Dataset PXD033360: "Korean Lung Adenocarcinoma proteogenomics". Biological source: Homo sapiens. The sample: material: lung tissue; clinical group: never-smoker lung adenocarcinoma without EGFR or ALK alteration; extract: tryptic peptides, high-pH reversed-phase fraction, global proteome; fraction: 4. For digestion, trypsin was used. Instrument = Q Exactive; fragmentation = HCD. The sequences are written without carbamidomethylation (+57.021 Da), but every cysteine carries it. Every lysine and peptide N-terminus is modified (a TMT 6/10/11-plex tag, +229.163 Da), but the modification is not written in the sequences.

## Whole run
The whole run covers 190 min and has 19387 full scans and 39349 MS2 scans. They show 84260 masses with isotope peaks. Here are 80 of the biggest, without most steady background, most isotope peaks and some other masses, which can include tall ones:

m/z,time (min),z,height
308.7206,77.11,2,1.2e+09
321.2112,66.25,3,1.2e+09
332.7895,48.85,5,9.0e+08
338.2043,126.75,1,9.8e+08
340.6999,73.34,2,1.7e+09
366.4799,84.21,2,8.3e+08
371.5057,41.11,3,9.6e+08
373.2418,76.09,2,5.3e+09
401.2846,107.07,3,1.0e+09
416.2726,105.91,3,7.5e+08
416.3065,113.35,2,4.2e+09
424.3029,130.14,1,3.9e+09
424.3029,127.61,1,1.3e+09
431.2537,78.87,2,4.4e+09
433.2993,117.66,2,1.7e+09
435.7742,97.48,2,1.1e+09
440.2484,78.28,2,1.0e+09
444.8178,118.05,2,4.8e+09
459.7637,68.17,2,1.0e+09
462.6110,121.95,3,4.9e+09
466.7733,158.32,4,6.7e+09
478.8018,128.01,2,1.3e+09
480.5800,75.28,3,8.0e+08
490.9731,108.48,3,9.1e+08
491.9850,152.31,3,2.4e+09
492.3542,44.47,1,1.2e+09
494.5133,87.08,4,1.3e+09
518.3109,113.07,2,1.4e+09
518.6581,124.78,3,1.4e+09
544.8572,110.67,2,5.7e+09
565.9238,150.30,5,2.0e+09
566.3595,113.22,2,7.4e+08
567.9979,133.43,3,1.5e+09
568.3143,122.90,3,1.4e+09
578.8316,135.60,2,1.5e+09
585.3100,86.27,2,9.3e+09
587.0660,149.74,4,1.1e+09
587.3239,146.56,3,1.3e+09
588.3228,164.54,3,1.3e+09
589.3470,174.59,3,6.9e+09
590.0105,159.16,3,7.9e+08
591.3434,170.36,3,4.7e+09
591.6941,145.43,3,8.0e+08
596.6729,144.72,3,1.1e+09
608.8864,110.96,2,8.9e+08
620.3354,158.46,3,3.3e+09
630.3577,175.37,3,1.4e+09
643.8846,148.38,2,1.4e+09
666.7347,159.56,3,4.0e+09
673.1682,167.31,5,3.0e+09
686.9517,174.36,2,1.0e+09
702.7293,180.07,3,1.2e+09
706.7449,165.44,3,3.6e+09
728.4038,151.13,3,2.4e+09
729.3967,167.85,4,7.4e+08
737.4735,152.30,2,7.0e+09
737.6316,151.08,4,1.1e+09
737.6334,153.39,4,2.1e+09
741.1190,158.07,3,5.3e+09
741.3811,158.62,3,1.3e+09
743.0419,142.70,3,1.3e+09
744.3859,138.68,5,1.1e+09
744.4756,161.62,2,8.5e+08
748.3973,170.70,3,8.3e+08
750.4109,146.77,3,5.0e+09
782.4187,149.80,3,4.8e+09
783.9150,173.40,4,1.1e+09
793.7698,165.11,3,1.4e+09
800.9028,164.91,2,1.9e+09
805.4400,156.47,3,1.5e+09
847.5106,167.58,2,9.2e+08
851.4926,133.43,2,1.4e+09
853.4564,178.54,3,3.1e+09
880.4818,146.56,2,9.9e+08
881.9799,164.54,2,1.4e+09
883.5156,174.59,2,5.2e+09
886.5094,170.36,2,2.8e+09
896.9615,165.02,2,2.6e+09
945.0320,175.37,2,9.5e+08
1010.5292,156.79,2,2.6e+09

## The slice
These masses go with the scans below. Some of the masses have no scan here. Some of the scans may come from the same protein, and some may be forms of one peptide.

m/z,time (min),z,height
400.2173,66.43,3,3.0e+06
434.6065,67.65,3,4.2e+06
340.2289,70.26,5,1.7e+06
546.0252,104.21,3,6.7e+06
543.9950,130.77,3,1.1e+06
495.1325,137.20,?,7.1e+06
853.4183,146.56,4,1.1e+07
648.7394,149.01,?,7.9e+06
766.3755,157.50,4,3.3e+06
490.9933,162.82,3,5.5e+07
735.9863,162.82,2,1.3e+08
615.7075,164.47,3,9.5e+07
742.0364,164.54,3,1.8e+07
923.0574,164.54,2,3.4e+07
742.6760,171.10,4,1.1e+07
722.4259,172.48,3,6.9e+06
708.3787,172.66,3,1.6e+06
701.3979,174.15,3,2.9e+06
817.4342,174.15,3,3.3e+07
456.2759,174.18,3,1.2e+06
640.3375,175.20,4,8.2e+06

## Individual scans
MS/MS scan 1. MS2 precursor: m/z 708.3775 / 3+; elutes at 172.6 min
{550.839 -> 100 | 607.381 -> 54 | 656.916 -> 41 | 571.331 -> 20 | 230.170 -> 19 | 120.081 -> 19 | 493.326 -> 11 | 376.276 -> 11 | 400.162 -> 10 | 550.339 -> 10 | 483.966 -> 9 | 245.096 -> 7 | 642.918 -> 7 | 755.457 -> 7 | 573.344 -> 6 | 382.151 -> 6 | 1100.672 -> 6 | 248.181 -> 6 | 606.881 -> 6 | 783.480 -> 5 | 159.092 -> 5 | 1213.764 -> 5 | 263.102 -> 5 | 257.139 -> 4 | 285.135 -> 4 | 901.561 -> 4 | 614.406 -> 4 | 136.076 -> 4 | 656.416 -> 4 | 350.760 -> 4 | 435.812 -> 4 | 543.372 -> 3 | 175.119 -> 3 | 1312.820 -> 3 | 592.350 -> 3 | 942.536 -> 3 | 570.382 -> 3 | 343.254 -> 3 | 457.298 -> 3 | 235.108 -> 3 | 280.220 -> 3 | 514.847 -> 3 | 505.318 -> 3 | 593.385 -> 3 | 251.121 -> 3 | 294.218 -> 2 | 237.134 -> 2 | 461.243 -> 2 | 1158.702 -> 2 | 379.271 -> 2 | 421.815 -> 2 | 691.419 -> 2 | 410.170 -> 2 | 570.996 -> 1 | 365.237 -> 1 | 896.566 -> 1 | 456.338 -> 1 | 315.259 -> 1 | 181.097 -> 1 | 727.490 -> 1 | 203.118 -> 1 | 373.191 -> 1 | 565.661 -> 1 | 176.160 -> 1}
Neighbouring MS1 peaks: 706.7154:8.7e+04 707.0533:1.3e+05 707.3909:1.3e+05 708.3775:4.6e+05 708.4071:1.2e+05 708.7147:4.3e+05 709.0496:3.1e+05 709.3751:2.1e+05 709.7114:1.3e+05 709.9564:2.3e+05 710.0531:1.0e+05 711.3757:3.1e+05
Call: KLGIDDLVHFDFMD 0.95
From: ATP-dependent RNA helicase DHX15 (DHX15, O43143)
Peak annotations:
- 550.839: b6++
- 607.381: b7++
- 656.916: b8++
- 230.170: cleaved tag
- 120.081: imm F
- 493.326: b5++
- 400.162: int(HFD)
- 1100.672: b6
- 1213.764: b7
- 263.102: int(FD)
- 257.139: int(HF-CO)
- 285.135: int(HF)
- 350.760: b2++
- 435.812: b4++
- 1312.820: b8
- 235.108: int(FD-CO)
- 294.218: b1++
- 237.134: int(VH)
- 379.271: b3++
- 410.170: int(FDF)

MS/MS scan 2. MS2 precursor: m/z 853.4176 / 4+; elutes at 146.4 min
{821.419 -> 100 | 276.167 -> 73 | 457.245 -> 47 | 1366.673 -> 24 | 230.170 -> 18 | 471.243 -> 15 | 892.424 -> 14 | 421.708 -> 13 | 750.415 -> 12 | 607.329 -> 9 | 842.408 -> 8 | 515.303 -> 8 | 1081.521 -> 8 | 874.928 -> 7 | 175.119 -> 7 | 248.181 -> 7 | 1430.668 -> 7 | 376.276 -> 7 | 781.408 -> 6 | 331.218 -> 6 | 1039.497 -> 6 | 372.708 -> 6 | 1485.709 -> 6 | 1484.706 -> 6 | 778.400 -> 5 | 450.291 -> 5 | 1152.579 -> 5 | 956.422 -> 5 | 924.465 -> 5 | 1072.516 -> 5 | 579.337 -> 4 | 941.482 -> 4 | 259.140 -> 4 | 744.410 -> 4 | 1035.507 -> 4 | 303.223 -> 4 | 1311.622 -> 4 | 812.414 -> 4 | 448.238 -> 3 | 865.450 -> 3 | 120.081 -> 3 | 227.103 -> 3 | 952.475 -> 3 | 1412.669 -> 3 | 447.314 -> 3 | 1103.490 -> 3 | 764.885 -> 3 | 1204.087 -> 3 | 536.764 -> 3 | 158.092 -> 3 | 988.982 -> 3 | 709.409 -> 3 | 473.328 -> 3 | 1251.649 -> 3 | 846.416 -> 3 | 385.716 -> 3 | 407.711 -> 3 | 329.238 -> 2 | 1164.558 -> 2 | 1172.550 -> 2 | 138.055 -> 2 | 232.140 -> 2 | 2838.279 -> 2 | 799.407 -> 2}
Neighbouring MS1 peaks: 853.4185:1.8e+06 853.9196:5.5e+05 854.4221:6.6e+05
Call: VADEM(+15.99)DVMLGQEVGYSIRFEDCSSAK 0.60 or VADEMDVM(+15.99)LGQEVGYSIRFEDCSSAK 0.25
Same sequence; the site is what is uncertain.
From: ATP-dependent RNA helicase DHX15 (DHX15, O43143)
Peak annotations (top candidate):
- 230.170: cleaved tag
- 842.408: b6-CH4SO
- 515.303: b3
- 1081.521: y17++
- 874.928: y13++
- 376.276: y1
- 781.408: y5
- 924.465: y14++
- 1072.516: y17-H2O++
- 941.482: b7-CH4SO
- 1311.622: y9-NH3
- 120.081: imm F
- 447.314: y2
- 764.885: y11++
- 988.982: y15++
- 846.416: y12++
- 329.238: b1
- 1172.550: y8

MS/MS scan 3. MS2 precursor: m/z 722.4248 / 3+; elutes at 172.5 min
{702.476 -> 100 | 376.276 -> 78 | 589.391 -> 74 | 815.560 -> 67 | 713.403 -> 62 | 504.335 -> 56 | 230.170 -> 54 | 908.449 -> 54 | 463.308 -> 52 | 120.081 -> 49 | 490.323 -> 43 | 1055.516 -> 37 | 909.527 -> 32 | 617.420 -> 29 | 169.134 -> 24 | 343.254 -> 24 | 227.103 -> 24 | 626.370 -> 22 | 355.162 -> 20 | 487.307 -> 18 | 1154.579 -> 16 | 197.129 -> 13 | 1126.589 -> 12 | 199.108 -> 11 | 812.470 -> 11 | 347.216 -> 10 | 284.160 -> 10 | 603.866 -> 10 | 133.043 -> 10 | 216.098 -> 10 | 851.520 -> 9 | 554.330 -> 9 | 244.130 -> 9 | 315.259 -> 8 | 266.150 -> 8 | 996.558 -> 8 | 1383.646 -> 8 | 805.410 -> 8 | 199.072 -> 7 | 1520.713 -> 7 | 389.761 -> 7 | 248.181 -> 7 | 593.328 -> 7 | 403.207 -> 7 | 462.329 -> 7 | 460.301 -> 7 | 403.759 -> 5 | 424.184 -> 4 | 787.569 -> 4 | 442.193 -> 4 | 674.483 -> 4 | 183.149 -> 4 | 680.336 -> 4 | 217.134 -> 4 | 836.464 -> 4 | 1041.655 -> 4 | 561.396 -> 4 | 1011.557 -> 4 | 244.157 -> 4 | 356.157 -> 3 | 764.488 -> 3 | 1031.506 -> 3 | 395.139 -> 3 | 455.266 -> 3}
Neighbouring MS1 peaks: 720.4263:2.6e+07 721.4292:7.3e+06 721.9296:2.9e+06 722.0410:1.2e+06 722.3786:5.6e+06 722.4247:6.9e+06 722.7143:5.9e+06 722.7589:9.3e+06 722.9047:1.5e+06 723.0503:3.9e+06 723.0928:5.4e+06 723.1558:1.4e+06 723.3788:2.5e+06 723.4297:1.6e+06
Call: LFVLLPEQSPVSYSK 0.99
From: Ubiquitin carboxyl-terminal hydrolase 47 (USP47, Q96K76)
Peak annotations:
- 702.476: b4
- 376.276: y1
- 589.391: b3
- 815.560: b5
- 713.403: y4
- 230.170: cleaved tag
- 463.308: y2
- 120.081: imm F
- 490.323: b2
- 909.527: y6
- 169.134: int(PV-CO)
- 343.254: b1
- 227.103: int(PE)
- 626.370: y3
- 355.162: int(PEQ)
- 197.129: int(PV)
- 199.108: int(PE-CO)
- 812.470: y5
- 284.160: int(SPV)
- 216.098: int(QS)
- 315.259: a1
- 266.150: int(SPV-H2O)
- 996.558: y7
- 462.329: a2
- 787.569: a5
- 442.193: int(PEQS)
- 674.483: a4
- 1041.655: b7
- 561.396: a3
- 455.266: y6++

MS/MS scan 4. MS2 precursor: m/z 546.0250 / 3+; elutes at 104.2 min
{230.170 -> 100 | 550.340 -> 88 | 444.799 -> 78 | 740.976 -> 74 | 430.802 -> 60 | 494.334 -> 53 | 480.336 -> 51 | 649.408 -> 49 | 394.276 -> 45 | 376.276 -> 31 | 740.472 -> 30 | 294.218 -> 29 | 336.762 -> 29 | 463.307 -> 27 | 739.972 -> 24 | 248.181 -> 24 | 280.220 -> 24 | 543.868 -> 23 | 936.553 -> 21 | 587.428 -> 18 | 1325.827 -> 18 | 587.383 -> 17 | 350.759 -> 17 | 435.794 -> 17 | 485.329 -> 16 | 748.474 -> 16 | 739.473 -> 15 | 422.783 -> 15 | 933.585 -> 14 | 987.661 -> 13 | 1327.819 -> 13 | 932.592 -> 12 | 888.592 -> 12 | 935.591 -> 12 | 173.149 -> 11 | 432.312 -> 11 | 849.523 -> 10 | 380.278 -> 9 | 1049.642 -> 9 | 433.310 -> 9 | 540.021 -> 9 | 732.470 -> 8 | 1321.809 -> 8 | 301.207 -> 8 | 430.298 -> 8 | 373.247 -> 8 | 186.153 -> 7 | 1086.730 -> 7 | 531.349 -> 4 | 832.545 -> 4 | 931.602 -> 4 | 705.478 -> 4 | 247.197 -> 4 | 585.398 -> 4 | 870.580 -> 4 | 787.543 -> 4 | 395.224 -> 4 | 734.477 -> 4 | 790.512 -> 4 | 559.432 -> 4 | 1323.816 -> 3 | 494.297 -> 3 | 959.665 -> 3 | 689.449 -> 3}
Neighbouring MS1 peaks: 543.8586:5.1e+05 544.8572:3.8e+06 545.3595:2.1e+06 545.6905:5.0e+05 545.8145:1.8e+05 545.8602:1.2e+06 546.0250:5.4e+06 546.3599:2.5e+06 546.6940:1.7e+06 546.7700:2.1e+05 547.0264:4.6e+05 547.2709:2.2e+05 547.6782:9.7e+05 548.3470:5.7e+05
Call: KISTVVSSK 0.99
From: Signal recognition particle 14 kDa protein (SRP14, P37108)
Peak annotations:
- 230.170: cleaved tag
- 550.340: y3
- 444.799: b4++
- 494.334: b5++
- 649.408: y4
- 394.276: b3++
- 376.276: y1
- 294.218: b1++
- 463.307: y2
- 543.868: b6++
- 936.553: y7
- 587.428: b1
- 587.383: b7++
- 350.759: b2++
- 435.794: b4-H2O++
- 485.329: b5-H2O++
- 748.474: y5
- 987.661: b5
- 888.592: b4
- 849.523: y6
- 1049.642: y8
- 540.021: prec-H2O+++
- 1086.730: b6
- 870.580: b4-H2O
- 787.543: b3
- 559.432: a1
- 959.665: a5

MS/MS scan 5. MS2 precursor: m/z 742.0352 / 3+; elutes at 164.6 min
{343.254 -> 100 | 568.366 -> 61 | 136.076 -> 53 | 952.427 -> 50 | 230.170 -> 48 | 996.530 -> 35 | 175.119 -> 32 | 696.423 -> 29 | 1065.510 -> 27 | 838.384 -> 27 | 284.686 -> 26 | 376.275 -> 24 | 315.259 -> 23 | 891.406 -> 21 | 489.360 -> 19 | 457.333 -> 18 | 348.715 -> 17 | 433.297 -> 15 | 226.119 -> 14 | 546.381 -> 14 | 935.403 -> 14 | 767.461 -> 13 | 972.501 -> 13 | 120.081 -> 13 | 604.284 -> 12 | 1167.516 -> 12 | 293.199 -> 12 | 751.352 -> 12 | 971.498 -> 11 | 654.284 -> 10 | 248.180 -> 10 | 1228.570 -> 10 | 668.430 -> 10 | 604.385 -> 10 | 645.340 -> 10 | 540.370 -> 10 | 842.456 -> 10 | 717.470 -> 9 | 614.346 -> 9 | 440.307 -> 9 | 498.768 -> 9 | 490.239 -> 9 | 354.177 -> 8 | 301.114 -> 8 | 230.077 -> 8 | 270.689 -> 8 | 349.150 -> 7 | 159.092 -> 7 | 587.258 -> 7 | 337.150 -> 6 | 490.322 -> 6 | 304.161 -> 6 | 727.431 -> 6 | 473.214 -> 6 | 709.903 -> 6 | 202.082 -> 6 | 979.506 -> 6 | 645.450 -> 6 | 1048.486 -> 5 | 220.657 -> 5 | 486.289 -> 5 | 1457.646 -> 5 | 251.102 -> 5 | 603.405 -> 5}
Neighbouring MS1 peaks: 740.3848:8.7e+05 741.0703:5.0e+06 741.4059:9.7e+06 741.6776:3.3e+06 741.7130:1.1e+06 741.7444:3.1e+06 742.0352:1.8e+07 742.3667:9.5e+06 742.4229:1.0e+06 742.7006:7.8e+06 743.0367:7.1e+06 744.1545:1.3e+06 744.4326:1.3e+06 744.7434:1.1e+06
Call: LPQQANDYLNSFNWER 0.99
From: Apolipoprotein B-100 (APOB, P04114)
Peak annotations:
- 343.254: b1
- 568.366: b3
- 136.076: imm Y
- 952.427: y7
- 230.170: cleaved tag
- 996.530: b7
- 175.119: y1
- 696.423: b4
- 1065.510: y8
- 838.384: y6
- 315.259: a1
- 226.119: int(PQ)
- 935.403: y7-NH3
- 767.461: b5
- 120.081: imm F
- 604.284: y4
- 751.352: y5
- 654.284: int(PQQAND)
- 1228.570: y9
- 668.430: a4
- 540.370: a3
- 440.307: b2
- 490.239: y3
- 354.177: int(PQQ)
- 301.114: int(AND)
- 230.077: int(ND)
- 349.150: int(NSF)
- 159.092: imm W
- 587.258: y4-NH3
- 304.161: y2
- 473.214: y3-NH3
- 202.082: int(NS)
- 979.506: b7-NH3
- 1048.486: y8-NH3
- 1457.646: y11

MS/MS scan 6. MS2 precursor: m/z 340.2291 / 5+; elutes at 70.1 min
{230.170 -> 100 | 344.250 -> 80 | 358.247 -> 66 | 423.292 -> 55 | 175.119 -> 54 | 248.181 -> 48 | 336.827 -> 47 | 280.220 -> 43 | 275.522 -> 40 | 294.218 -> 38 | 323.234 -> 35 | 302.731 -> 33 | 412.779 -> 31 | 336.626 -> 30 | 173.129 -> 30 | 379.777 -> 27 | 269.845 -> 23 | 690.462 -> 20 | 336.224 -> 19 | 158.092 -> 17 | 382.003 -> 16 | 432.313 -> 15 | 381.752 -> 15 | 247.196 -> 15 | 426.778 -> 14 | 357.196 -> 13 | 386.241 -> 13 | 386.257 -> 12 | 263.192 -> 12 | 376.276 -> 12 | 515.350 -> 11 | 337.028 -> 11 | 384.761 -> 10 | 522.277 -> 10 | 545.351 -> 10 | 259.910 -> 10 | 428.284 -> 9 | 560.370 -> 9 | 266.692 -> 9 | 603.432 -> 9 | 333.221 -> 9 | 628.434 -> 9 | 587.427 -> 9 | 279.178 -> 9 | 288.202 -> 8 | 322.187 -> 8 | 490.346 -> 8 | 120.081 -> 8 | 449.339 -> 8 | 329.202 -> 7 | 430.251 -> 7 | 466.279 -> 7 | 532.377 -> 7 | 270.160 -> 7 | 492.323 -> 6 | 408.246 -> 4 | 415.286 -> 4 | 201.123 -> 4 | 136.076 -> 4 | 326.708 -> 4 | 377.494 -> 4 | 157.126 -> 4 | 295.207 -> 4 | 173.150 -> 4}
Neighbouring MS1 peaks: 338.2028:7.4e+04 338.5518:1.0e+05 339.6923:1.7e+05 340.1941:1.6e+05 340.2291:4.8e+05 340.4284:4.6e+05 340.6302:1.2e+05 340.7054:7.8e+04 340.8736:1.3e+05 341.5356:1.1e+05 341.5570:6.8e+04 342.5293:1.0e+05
Call: KQHSLLKR 0.99
From: Small ribosomal subunit protein uS19 (RPS15, P62841)
Peak annotations:
- 230.170: cleaved tag
- 358.247: b2++
- 423.292: y5++
- 175.119: y1
- 336.827: prec-NH3^5
- 294.218: b1++
- 323.234: y3++
- 336.626: prec-H2O^5
- 379.777: y4++
- 158.092: y1-NH3
- 426.778: b3++
- 515.350: y2-NH3
- 337.028: prec-NH3^5 isotope
- 266.692: y2++
- 628.434: y3-NH3
- 587.427: b1
- 532.377: y2

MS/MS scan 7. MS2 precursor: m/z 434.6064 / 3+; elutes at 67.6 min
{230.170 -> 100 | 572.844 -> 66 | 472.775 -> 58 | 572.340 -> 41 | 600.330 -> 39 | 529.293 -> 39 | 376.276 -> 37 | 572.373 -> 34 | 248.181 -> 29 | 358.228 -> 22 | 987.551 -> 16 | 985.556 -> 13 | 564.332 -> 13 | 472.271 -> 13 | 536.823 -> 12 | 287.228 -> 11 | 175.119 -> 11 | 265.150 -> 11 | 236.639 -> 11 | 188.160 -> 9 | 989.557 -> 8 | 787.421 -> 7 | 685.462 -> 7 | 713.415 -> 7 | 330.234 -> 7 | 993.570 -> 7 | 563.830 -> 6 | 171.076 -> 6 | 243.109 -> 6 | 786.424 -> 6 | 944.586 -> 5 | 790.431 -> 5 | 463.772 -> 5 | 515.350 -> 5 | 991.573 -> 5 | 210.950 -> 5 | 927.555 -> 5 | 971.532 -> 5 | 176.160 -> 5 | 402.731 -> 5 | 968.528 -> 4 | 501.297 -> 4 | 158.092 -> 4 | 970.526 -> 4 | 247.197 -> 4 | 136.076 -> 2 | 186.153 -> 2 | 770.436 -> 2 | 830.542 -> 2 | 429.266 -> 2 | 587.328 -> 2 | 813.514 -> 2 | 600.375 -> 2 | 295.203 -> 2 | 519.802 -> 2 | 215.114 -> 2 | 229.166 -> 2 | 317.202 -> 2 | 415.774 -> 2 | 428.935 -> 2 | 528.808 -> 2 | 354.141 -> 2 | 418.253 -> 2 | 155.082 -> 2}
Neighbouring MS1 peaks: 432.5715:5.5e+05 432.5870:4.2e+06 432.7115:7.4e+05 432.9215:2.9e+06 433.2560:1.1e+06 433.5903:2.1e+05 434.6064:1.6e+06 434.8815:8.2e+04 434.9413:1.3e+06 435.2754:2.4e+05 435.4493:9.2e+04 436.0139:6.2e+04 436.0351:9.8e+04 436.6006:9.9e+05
Call: QNGAIGRK 0.99
From: ATP-dependent RNA helicase DHX15 (DHX15, O43143)
Peak annotations:
- 230.170: cleaved tag
- 600.330: b4
- 529.293: b3
- 376.276: y1
- 572.373: y3-NH3
- 358.228: b1
- 472.271: b2
- 685.462: y4-NH3
- 713.415: b5
- 330.234: a1
- 243.109: int(NGA)
- 944.586: y7
- 463.772: b7++
- 515.350: y2-NH3
- 927.555: y7-NH3
- 501.297: a3
- 770.436: b6
- 830.542: y6
- 429.266: prec-NH3+++ isotope
- 813.514: y6-NH3
- 295.203: y3++
- 415.774: y6++
- 428.935: prec-NH3+++

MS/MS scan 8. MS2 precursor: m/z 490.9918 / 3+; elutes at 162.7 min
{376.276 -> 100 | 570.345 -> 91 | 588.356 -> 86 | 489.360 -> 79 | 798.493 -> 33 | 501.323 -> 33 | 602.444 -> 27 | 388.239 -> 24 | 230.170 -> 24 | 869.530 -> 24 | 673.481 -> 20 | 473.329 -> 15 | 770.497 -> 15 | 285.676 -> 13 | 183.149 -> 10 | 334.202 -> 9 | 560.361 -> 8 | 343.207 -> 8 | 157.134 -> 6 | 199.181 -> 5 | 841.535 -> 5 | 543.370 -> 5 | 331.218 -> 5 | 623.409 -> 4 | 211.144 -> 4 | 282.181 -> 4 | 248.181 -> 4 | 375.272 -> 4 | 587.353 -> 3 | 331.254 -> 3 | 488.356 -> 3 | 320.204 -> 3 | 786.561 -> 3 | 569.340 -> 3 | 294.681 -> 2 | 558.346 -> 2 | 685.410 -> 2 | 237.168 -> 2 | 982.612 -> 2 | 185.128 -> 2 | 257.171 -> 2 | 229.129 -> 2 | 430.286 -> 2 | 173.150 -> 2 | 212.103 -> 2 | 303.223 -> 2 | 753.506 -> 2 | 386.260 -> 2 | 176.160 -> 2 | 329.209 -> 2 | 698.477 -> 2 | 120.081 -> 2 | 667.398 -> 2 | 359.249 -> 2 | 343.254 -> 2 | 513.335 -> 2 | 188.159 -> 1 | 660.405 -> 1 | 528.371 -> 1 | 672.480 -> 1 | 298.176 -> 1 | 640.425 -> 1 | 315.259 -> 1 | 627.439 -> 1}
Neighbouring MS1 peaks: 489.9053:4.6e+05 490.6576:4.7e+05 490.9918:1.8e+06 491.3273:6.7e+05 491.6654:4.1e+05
Call: TGISPLALIK 0.99
From: Apolipoprotein B-100 (APOB, P04114)
Peak annotations:
- 376.276: y1
- 570.345: b4-H2O
- 588.356: b4
- 489.360: y2
- 798.493: b6
- 501.323: b3
- 602.444: y3
- 388.239: b2
- 230.170: cleaved tag
- 869.530: b7
- 673.481: y4
- 473.329: a3
- 770.497: a6
- 183.149: int(PL-CO)
- 560.361: a4
- 157.134: int(LA-CO)
- 841.535: a7
- 331.218: b1
- 211.144: int(PL)
- 282.181: int(PLA)
- 786.561: y5
- 685.410: b5
- 982.612: b8
- 185.128: int(LA)
- 303.223: a1
- 667.398: b5-H2O
- 359.249: y1-NH3
- 298.176: int(ISP)

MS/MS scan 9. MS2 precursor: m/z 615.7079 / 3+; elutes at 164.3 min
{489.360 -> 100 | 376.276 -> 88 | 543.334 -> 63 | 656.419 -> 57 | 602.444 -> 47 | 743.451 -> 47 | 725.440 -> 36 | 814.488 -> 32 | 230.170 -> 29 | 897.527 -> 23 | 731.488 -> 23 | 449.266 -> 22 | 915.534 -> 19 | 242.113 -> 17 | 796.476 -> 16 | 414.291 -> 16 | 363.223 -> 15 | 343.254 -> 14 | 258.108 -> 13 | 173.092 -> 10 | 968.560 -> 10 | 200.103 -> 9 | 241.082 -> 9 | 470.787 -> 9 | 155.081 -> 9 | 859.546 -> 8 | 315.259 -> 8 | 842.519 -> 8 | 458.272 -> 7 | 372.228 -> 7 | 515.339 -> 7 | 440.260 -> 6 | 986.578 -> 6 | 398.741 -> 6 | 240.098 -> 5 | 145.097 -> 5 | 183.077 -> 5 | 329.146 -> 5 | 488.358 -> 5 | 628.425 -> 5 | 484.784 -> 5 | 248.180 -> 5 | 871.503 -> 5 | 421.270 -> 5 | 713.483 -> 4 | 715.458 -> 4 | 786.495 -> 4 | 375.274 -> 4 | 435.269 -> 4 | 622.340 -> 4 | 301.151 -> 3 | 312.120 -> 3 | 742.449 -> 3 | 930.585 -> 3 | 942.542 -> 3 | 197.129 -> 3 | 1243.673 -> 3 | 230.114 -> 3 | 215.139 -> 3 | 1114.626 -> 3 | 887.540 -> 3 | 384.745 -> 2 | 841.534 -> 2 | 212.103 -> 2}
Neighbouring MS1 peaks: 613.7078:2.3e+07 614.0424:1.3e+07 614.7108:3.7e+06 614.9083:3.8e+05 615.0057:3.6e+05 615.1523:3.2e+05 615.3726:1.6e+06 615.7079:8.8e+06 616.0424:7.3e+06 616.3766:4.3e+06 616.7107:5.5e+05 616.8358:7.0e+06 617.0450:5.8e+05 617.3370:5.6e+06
Call: IAELSATAQEIIK 0.99
From: Apolipoprotein B-100 (APOB, P04114)
Peak annotations:
- 489.360: y2
- 376.276: y1
- 543.334: b3
- 656.419: b4
- 602.444: y3
- 743.451: b5
- 725.440: b5-H2O
- 814.488: b6
- 230.170: cleaved tag
- 897.527: b7-H2O
- 731.488: y4
- 915.534: b7
- 796.476: b6-H2O
- 414.291: b2
- 343.254: b1
- 258.108: int(QE)
- 173.092: int(AT)
- 968.560: b8-H2O
- 200.103: int(AQ)
- 155.081: int(AT-H2O)
- 859.546: y5
- 315.259: a1
- 842.519: y5-NH3
- 515.339: a3
- 986.578: b8
- 240.098: int(QE-H2O)
- 145.097: int(AT-CO)
- 329.146: int(AQE)
- 628.425: a4
- 421.270: y5-H2O++
- 713.483: y4-H2O
- 715.458: a5
- 786.495: a6
- 301.151: int(TAQ)
- 930.585: y6
- 1243.673: b10
- 230.114: int(QE-CO)
- 1114.626: b9
- 887.540: a7
- 841.534: y5-H2O

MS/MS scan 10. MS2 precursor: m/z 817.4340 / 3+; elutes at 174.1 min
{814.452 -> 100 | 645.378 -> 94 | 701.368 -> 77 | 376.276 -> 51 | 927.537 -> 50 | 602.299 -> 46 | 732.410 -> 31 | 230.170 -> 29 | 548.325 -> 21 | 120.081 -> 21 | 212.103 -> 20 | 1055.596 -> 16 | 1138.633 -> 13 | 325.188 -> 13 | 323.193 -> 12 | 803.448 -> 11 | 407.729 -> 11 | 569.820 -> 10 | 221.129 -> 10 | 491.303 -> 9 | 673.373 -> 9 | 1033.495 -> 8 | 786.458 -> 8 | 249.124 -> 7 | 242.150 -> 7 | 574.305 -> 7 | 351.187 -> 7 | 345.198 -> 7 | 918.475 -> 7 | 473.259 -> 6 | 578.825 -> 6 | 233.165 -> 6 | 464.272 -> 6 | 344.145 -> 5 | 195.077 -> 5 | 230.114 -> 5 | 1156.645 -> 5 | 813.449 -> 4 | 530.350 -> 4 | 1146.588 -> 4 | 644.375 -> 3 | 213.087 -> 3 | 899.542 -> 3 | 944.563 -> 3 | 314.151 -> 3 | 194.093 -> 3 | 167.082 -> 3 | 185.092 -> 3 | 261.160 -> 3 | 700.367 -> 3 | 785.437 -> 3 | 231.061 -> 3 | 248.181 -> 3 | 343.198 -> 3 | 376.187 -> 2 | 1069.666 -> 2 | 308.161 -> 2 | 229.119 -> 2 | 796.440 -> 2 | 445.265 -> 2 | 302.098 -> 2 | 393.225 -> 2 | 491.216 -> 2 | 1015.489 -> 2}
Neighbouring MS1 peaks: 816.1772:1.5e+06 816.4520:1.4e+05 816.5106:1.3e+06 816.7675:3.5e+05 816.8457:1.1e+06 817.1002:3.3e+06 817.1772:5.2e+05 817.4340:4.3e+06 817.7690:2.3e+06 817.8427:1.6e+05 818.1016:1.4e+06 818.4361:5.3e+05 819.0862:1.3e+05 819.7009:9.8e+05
Call: DQEVLLQTFLDDASPGDK at M+1 0.99
From: Apolipoprotein B-100 (APOB, P04114)
Peak annotations:
- 814.452: b5
- 645.378: y4
- 701.368: b4
- 376.276: y1
- 927.537: b6
- 602.299: b3
- 732.410: y5
- 230.170: cleaved tag
- 548.325: y3
- 120.081: imm F
- 212.103: int(QT-H2O)
- 1055.596: b7
- 1138.633: b8-H2O
- 325.188: int(LQT-H2O)
- 323.193: y4++
- 803.448: y6
- 221.129: int(TF-CO)
- 491.303: y2
- 673.373: a4
- 1033.495: y8
- 786.458: a5
- 249.124: int(TF)
- 242.150: int(LQ)
- 574.305: a3
- 345.198: b1
- 918.475: y7
- 473.259: b2
- 233.165: int(FL-CO)
- 344.145: int(LDD)
- 230.114: int(QT)
- 1156.645: b8
- 1146.588: y9
- 899.542: a6
- 167.082: int(SP-H2O)
- 185.092: int(SP)
- 261.160: int(FL)
- 785.437: y6-H2O
- 231.061: int(DD)
- 343.198: int(LQT)
- 376.187: int(FLD)
- 229.119: int(EV)
- 796.440: b5-H2O
- 445.265: a2
- 302.098: int(DDA)
- 393.225: y6-H2O++
- 491.216: int(FLDD)
- 1015.489: y8-H2O

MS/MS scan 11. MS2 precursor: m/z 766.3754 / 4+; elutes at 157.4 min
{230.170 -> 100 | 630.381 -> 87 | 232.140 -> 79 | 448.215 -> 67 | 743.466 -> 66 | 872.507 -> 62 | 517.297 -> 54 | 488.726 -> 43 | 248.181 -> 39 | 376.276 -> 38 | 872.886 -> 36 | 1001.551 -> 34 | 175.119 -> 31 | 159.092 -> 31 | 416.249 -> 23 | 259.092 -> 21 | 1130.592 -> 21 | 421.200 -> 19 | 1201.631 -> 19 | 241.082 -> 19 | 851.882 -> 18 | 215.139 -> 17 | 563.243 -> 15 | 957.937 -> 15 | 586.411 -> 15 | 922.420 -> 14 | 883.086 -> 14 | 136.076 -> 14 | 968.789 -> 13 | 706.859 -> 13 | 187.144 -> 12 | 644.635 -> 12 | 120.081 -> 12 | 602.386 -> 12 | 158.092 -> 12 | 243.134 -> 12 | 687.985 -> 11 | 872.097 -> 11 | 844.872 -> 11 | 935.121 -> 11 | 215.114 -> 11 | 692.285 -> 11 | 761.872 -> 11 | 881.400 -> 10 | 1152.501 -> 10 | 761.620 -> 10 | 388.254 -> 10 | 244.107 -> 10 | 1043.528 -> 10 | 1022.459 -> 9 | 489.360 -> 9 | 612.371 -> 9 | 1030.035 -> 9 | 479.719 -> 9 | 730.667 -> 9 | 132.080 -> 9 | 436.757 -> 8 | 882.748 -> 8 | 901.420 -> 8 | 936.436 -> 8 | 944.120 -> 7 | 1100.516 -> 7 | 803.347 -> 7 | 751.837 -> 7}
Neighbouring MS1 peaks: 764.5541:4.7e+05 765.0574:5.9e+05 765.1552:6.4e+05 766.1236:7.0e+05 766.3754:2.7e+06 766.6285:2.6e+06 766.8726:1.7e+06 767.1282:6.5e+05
Call: WTLLEEEAVGWQEREQREDSEGR at M+1 0.99
From: Apolipoprotein B receptor (APOBR, Q0VD83)
Peak annotations:
- 230.170: cleaved tag
- 630.381: b3
- 232.140: y2
- 448.215: y4
- 743.466: b4
- 872.507: b5
- 517.297: b2
- 488.726: y8++
- 872.886: y14-NH3++
- 1001.551: b6
- 175.119: y1
- 159.092: imm W
- 416.249: b1
- 259.092: int(EE)
- 1130.592: b7
- 421.200: y10+++
- 1201.631: b8
- 241.082: int(EE-H2O)
- 215.139: int(TL)
- 563.243: y5
- 957.937: y16-NH3++
- 922.420: y15-NH3++
- 883.086: y22+++ isotope
- 187.144: int(TL-CO)
- 644.635: y16+++
- 602.386: a3
- 158.092: y1-NH3
- 243.134: int(LE)
- 872.097: b19+++
- 215.114: y2-NH3
- 692.285: y6
- 761.872: prec-NH3++++
- 881.400: y14++
- 761.620: prec-H2O++++
- 388.254: a1
- 244.107: int(GW)
- 1043.528: b15++
- 1022.459: y17-NH3++
- 612.371: b3-H2O
- 479.719: y8-H2O++
- 730.667: y18+++
- 882.748: y22+++
- 944.120: b21+++

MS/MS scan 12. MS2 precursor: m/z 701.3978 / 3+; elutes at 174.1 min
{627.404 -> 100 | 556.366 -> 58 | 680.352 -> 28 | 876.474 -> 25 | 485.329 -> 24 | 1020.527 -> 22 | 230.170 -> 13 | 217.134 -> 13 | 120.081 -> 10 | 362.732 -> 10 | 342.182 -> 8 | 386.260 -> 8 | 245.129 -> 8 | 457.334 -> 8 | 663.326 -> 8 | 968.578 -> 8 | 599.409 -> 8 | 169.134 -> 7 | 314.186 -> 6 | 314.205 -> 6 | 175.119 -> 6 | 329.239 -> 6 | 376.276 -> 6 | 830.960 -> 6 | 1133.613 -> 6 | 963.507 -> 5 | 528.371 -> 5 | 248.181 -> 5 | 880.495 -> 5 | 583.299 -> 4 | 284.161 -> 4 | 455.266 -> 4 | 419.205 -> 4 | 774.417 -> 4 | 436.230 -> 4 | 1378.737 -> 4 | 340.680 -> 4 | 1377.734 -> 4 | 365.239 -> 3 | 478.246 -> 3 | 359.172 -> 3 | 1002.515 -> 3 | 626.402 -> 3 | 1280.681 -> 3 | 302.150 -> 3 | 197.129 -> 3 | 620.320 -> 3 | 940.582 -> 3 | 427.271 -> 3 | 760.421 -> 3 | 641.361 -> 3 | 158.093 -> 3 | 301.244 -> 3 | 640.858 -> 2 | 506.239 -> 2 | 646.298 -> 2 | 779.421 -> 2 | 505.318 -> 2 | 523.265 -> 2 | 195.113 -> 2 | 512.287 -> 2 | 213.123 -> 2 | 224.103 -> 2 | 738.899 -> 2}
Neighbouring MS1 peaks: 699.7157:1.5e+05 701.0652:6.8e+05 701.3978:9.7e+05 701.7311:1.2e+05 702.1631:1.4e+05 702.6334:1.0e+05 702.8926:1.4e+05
Call: VGVAAPPFLGSPVPFGGFR at M+1 0.99
From: Pygopus homolog 2 (PYGO2, Q9BRQ0)
Peak annotations:
- 627.404: b5
- 556.366: b4
- 680.352: y6
- 876.474: y8
- 485.329: b3
- 1020.527: y10
- 230.170: cleaved tag
- 217.134: int(PF-CO)
- 120.081: imm F
- 342.182: int(PPF)
- 386.260: b2
- 245.129: int(PF)
- 457.334: a3
- 663.326: y6-NH3
- 968.578: b8
- 599.409: a5
- 169.134: int(PV-CO)
- 175.119: y1
- 329.239: b1
- 1133.613: y11
- 963.507: y9
- 528.371: a4
- 583.299: y5
- 284.161: int(SPV)
- 455.266: int(PPFL)
- 419.205: y4-NH3
- 436.230: y4
- 1378.737: y13 isotope
- 340.680: y6++
- 1377.734: y13
- 359.172: int(PFGG)
- 1002.515: y10-H2O
- 1280.681: y12
- 302.150: int(PFG)
- 197.129: int(PV)
- 940.582: a8
- 158.093: y1-NH3
- 301.244: a1
- 506.239: int(PFGGF)
- 779.421: y7
- 195.113: int(PP)
- 512.287: int(PPFLG)

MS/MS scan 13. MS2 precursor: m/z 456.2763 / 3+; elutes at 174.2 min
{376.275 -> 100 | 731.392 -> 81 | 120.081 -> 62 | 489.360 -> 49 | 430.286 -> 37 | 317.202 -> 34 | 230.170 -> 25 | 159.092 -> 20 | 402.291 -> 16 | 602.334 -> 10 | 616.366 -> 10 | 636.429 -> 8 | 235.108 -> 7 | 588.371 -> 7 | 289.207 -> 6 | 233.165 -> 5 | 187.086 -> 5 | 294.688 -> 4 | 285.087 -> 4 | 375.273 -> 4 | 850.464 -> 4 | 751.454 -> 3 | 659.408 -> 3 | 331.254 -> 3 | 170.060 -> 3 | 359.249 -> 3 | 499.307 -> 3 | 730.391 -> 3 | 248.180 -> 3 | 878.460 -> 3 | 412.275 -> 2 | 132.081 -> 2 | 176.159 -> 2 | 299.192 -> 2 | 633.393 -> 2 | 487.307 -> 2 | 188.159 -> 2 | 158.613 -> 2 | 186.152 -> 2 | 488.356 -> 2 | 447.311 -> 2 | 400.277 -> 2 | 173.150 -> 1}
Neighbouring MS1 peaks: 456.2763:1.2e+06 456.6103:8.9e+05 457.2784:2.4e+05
Call: SLWDFLK 0.99
From: Apolipoprotein B-100 (APOB, P04114)
Peak annotations:
- 376.275: y1
- 731.392: b4
- 120.081: imm F
- 489.360: y2
- 430.286: b2
- 317.202: b1
- 230.170: cleaved tag
- 159.092: imm W
- 402.291: a2
- 616.366: b3
- 636.429: y3
- 588.371: a3
- 289.207: a1
- 850.464: a5
- 751.454: y4
- 359.249: y1-NH3
- 878.460: b5
- 412.275: b2-H2O

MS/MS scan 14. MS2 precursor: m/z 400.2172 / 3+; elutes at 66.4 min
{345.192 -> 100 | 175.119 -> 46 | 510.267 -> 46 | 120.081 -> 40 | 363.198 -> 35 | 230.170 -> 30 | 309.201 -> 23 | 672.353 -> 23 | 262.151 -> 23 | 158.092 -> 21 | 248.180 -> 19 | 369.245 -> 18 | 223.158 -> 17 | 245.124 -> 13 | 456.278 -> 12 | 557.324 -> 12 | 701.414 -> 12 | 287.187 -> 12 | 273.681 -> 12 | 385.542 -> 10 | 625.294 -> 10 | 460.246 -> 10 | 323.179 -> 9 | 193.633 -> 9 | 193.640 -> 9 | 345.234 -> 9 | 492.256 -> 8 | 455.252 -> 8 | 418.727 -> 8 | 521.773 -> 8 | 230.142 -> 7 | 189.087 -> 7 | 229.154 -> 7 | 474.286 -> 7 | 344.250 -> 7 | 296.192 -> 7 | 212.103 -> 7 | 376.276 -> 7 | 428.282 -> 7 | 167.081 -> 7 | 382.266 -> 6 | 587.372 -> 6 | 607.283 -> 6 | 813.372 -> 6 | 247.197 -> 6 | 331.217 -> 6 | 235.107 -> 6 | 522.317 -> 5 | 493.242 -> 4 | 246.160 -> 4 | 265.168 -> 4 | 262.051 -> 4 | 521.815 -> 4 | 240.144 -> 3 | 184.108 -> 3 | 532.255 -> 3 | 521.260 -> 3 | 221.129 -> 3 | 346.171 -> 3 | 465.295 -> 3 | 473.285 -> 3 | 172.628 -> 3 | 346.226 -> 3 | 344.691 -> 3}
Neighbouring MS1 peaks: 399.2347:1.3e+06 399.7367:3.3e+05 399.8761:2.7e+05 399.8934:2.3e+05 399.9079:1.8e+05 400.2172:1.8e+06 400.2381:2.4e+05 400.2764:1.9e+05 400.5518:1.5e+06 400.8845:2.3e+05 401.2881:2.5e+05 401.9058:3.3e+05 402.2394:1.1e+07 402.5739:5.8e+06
Call: RSTDFTSR 0.99
From: ATP-dependent RNA helicase DHX15 (DHX15, O43143)
Peak annotations:
- 345.192: b4++
- 175.119: y1
- 510.267: y4
- 120.081: imm F
- 363.198: y3
- 230.170: cleaved tag
- 672.353: b4-NH3
- 262.151: y2
- 158.092: y1-NH3
- 245.124: y2-NH3
- 456.278: b2-NH3
- 557.324: b3-NH3
- 625.294: y5
- 460.246: b6-H2O++
- 193.640: b1++
- 492.256: y4-H2O
- 418.727: b5++
- 189.087: int(ST)
- 607.283: y5-H2O
- 813.372: y7
- 493.242: y4-NH3
- 346.171: y3-NH3

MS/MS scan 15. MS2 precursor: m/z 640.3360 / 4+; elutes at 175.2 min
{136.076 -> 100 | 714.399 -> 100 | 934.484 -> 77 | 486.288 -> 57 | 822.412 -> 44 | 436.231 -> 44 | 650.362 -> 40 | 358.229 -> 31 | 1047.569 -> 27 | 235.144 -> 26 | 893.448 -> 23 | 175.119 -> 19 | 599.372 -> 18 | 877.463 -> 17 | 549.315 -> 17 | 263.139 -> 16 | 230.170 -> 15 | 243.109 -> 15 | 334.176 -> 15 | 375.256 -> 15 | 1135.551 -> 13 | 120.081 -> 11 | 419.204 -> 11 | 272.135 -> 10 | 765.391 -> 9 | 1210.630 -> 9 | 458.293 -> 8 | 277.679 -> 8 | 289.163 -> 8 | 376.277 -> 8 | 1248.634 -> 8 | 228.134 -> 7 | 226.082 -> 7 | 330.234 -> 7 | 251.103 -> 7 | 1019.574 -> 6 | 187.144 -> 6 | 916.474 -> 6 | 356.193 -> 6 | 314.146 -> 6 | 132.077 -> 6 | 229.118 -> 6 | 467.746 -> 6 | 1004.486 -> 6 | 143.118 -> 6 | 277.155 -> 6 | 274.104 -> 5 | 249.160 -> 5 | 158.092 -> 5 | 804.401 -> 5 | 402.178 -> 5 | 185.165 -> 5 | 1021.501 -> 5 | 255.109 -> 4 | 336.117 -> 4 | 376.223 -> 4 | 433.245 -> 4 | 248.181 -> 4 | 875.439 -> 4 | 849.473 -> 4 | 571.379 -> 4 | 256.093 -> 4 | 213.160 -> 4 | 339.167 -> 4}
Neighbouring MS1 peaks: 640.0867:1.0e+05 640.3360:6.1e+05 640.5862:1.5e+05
Call: QQLDYGIYVINQAGDTIFNR at M+1 0.99
From: Beta-1,4-galactosyltransferase 1 (B4GALT1, P15291)
Peak annotations:
- 136.076: imm Y
- 714.399: b4
- 934.484: b6
- 486.288: b2
- 822.412: y7
- 436.231: y3
- 650.362: y5
- 358.229: b1
- 1047.569: b7
- 235.144: int(YV-CO)
- 893.448: y8
- 175.119: y1
- 599.372: b3
- 877.463: b5
- 549.315: y4
- 263.139: int(YV)
- 230.170: cleaved tag
- 243.109: int(NQ)
- 334.176: int(YGI)
- 1135.551: y10
- 120.081: imm F
- 419.204: y3-NH3
- 272.135: y2-NH3
- 765.391: y6
- 1210.630: b8
- 458.293: a2
- 289.163: y2
- 1248.634: y11
- 228.134: int(IN)
- 330.234: a1
- 1019.574: a7
- 916.474: b6-H2O
- 356.193: int(INQ)
- 314.146: int(NQA)
- 229.118: int(LD)
- 1004.486: y9-NH3
- 277.155: int(IY)
- 274.104: int(GDT)
- 249.160: int(IY-CO)
- 158.092: y1-NH3
- 804.401: y7-H2O
- 185.165: int(VI-CO)
- 1021.501: y9
- 336.117: int(DYG)
- 376.223: int(IYV)
- 433.245: int(GIYV)
- 875.439: y8-H2O
- 849.473: a5
- 571.379: a3
- 256.093: int(GDT-H2O)
- 213.160: int(VI)

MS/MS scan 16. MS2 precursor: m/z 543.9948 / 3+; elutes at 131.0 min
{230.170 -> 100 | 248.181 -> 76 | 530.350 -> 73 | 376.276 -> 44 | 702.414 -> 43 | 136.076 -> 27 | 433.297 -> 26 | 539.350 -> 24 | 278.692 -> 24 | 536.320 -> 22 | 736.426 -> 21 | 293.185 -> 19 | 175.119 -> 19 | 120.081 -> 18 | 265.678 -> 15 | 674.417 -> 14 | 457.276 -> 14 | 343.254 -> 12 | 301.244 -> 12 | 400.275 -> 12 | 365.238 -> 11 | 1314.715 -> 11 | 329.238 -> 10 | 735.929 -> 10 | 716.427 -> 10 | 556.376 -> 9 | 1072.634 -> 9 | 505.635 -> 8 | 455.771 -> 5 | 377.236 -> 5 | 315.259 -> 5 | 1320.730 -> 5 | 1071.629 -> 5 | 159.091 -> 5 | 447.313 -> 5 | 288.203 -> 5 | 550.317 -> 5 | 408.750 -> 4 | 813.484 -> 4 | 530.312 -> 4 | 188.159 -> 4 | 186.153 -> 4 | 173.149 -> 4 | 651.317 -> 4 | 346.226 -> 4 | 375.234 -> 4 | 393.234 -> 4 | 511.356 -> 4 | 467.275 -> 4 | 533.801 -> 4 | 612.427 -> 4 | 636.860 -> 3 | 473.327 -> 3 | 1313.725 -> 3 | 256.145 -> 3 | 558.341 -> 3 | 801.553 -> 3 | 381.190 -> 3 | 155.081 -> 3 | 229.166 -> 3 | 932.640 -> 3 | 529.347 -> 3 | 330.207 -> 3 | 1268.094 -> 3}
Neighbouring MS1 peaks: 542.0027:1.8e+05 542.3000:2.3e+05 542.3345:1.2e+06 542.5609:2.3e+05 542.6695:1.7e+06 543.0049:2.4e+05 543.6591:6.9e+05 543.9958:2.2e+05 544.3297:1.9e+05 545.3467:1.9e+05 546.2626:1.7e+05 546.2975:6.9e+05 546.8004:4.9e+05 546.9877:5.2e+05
Call: LGRYPPWPGK at M+1 0.99
From: Cytokine-like nuclear factor N-PAC (GLYR1, Q49A26)
Peak annotations:
- 230.170: cleaved tag
- 530.350: y3
- 376.276: y1
- 702.414: b4-NH3
- 136.076: imm Y
- 433.297: y2
- 539.350: b3-NH3
- 278.692: b3++
- 265.678: y3++
- 457.276: b6++
- 343.254: b1
- 400.275: b2
- 716.427: y4
- 556.376: b3
- 455.771: y6++
- 315.259: a1
- 159.091: imm W
- 550.317: b7++
- 408.750: b5++
- 813.484: y5
- 381.190: int(PPW)
- 155.081: int(PG)

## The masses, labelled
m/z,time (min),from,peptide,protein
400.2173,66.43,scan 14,RSTDFTSR,DHX15
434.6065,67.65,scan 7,QNGAIGRK,DHX15
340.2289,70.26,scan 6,KQHSLLKR,RPS15
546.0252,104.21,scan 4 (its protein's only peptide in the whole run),KISTVVSSK,SRP14 (rests on one peptide)
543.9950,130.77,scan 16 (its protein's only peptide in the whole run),LGRYPPWPGK at M+1,GLYR1 (rests on one peptide)
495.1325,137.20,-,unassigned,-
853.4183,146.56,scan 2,VADEM(+15.99)DVMLGQEVGYSIRFEDCSSAK (site uncertain),DHX15
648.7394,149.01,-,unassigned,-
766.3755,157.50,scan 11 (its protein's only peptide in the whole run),WTLLEEEAVGWQEREQREDSEGR at M+1,APOBR (rests on one peptide)
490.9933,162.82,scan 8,TGISPLALIK,APOB
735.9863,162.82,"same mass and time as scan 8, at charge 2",TGISPLALIK,APOB
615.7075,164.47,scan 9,IAELSATAQEIIK,APOB
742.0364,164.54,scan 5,LPQQANDYLNSFNWER,APOB
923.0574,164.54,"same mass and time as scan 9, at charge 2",IAELSATAQEIIK,APOB
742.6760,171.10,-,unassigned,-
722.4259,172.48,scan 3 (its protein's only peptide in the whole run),LFVLLPEQSPVSYSK,USP47 (rests on one peptide)
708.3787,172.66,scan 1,KLGIDDLVHFDFMD,DHX15
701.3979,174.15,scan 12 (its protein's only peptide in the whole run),VGVAAPPFLGSPVPFGGFR at M+1,PYGO2 (rests on one peptide)
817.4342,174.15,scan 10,DQEVLLQTFLDDASPGDK at M+1,APOB
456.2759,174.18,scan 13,SLWDFLK,APOB
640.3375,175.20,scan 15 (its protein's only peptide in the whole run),QQLDYGIYVINQAGDTIFNR at M+1,B4GALT1 (rests on one peptide)

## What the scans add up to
- Scans 1, 2, 7 and 14: 4 peptides of ATP-dependent RNA helicase DHX15 (DHX15, O43143). These scans cover residues 205-230, 409-416, 516-529 and 676-683 of its 795 residues.
- Scans 5, 8, 9, 10 and 13: 5 peptides of Apolipoprotein B-100 (APOB, P04114). These scans cover residues 220-229, 540-557, 2118-2133, 3683-3689 and 4466-4478 of its 4563 residues.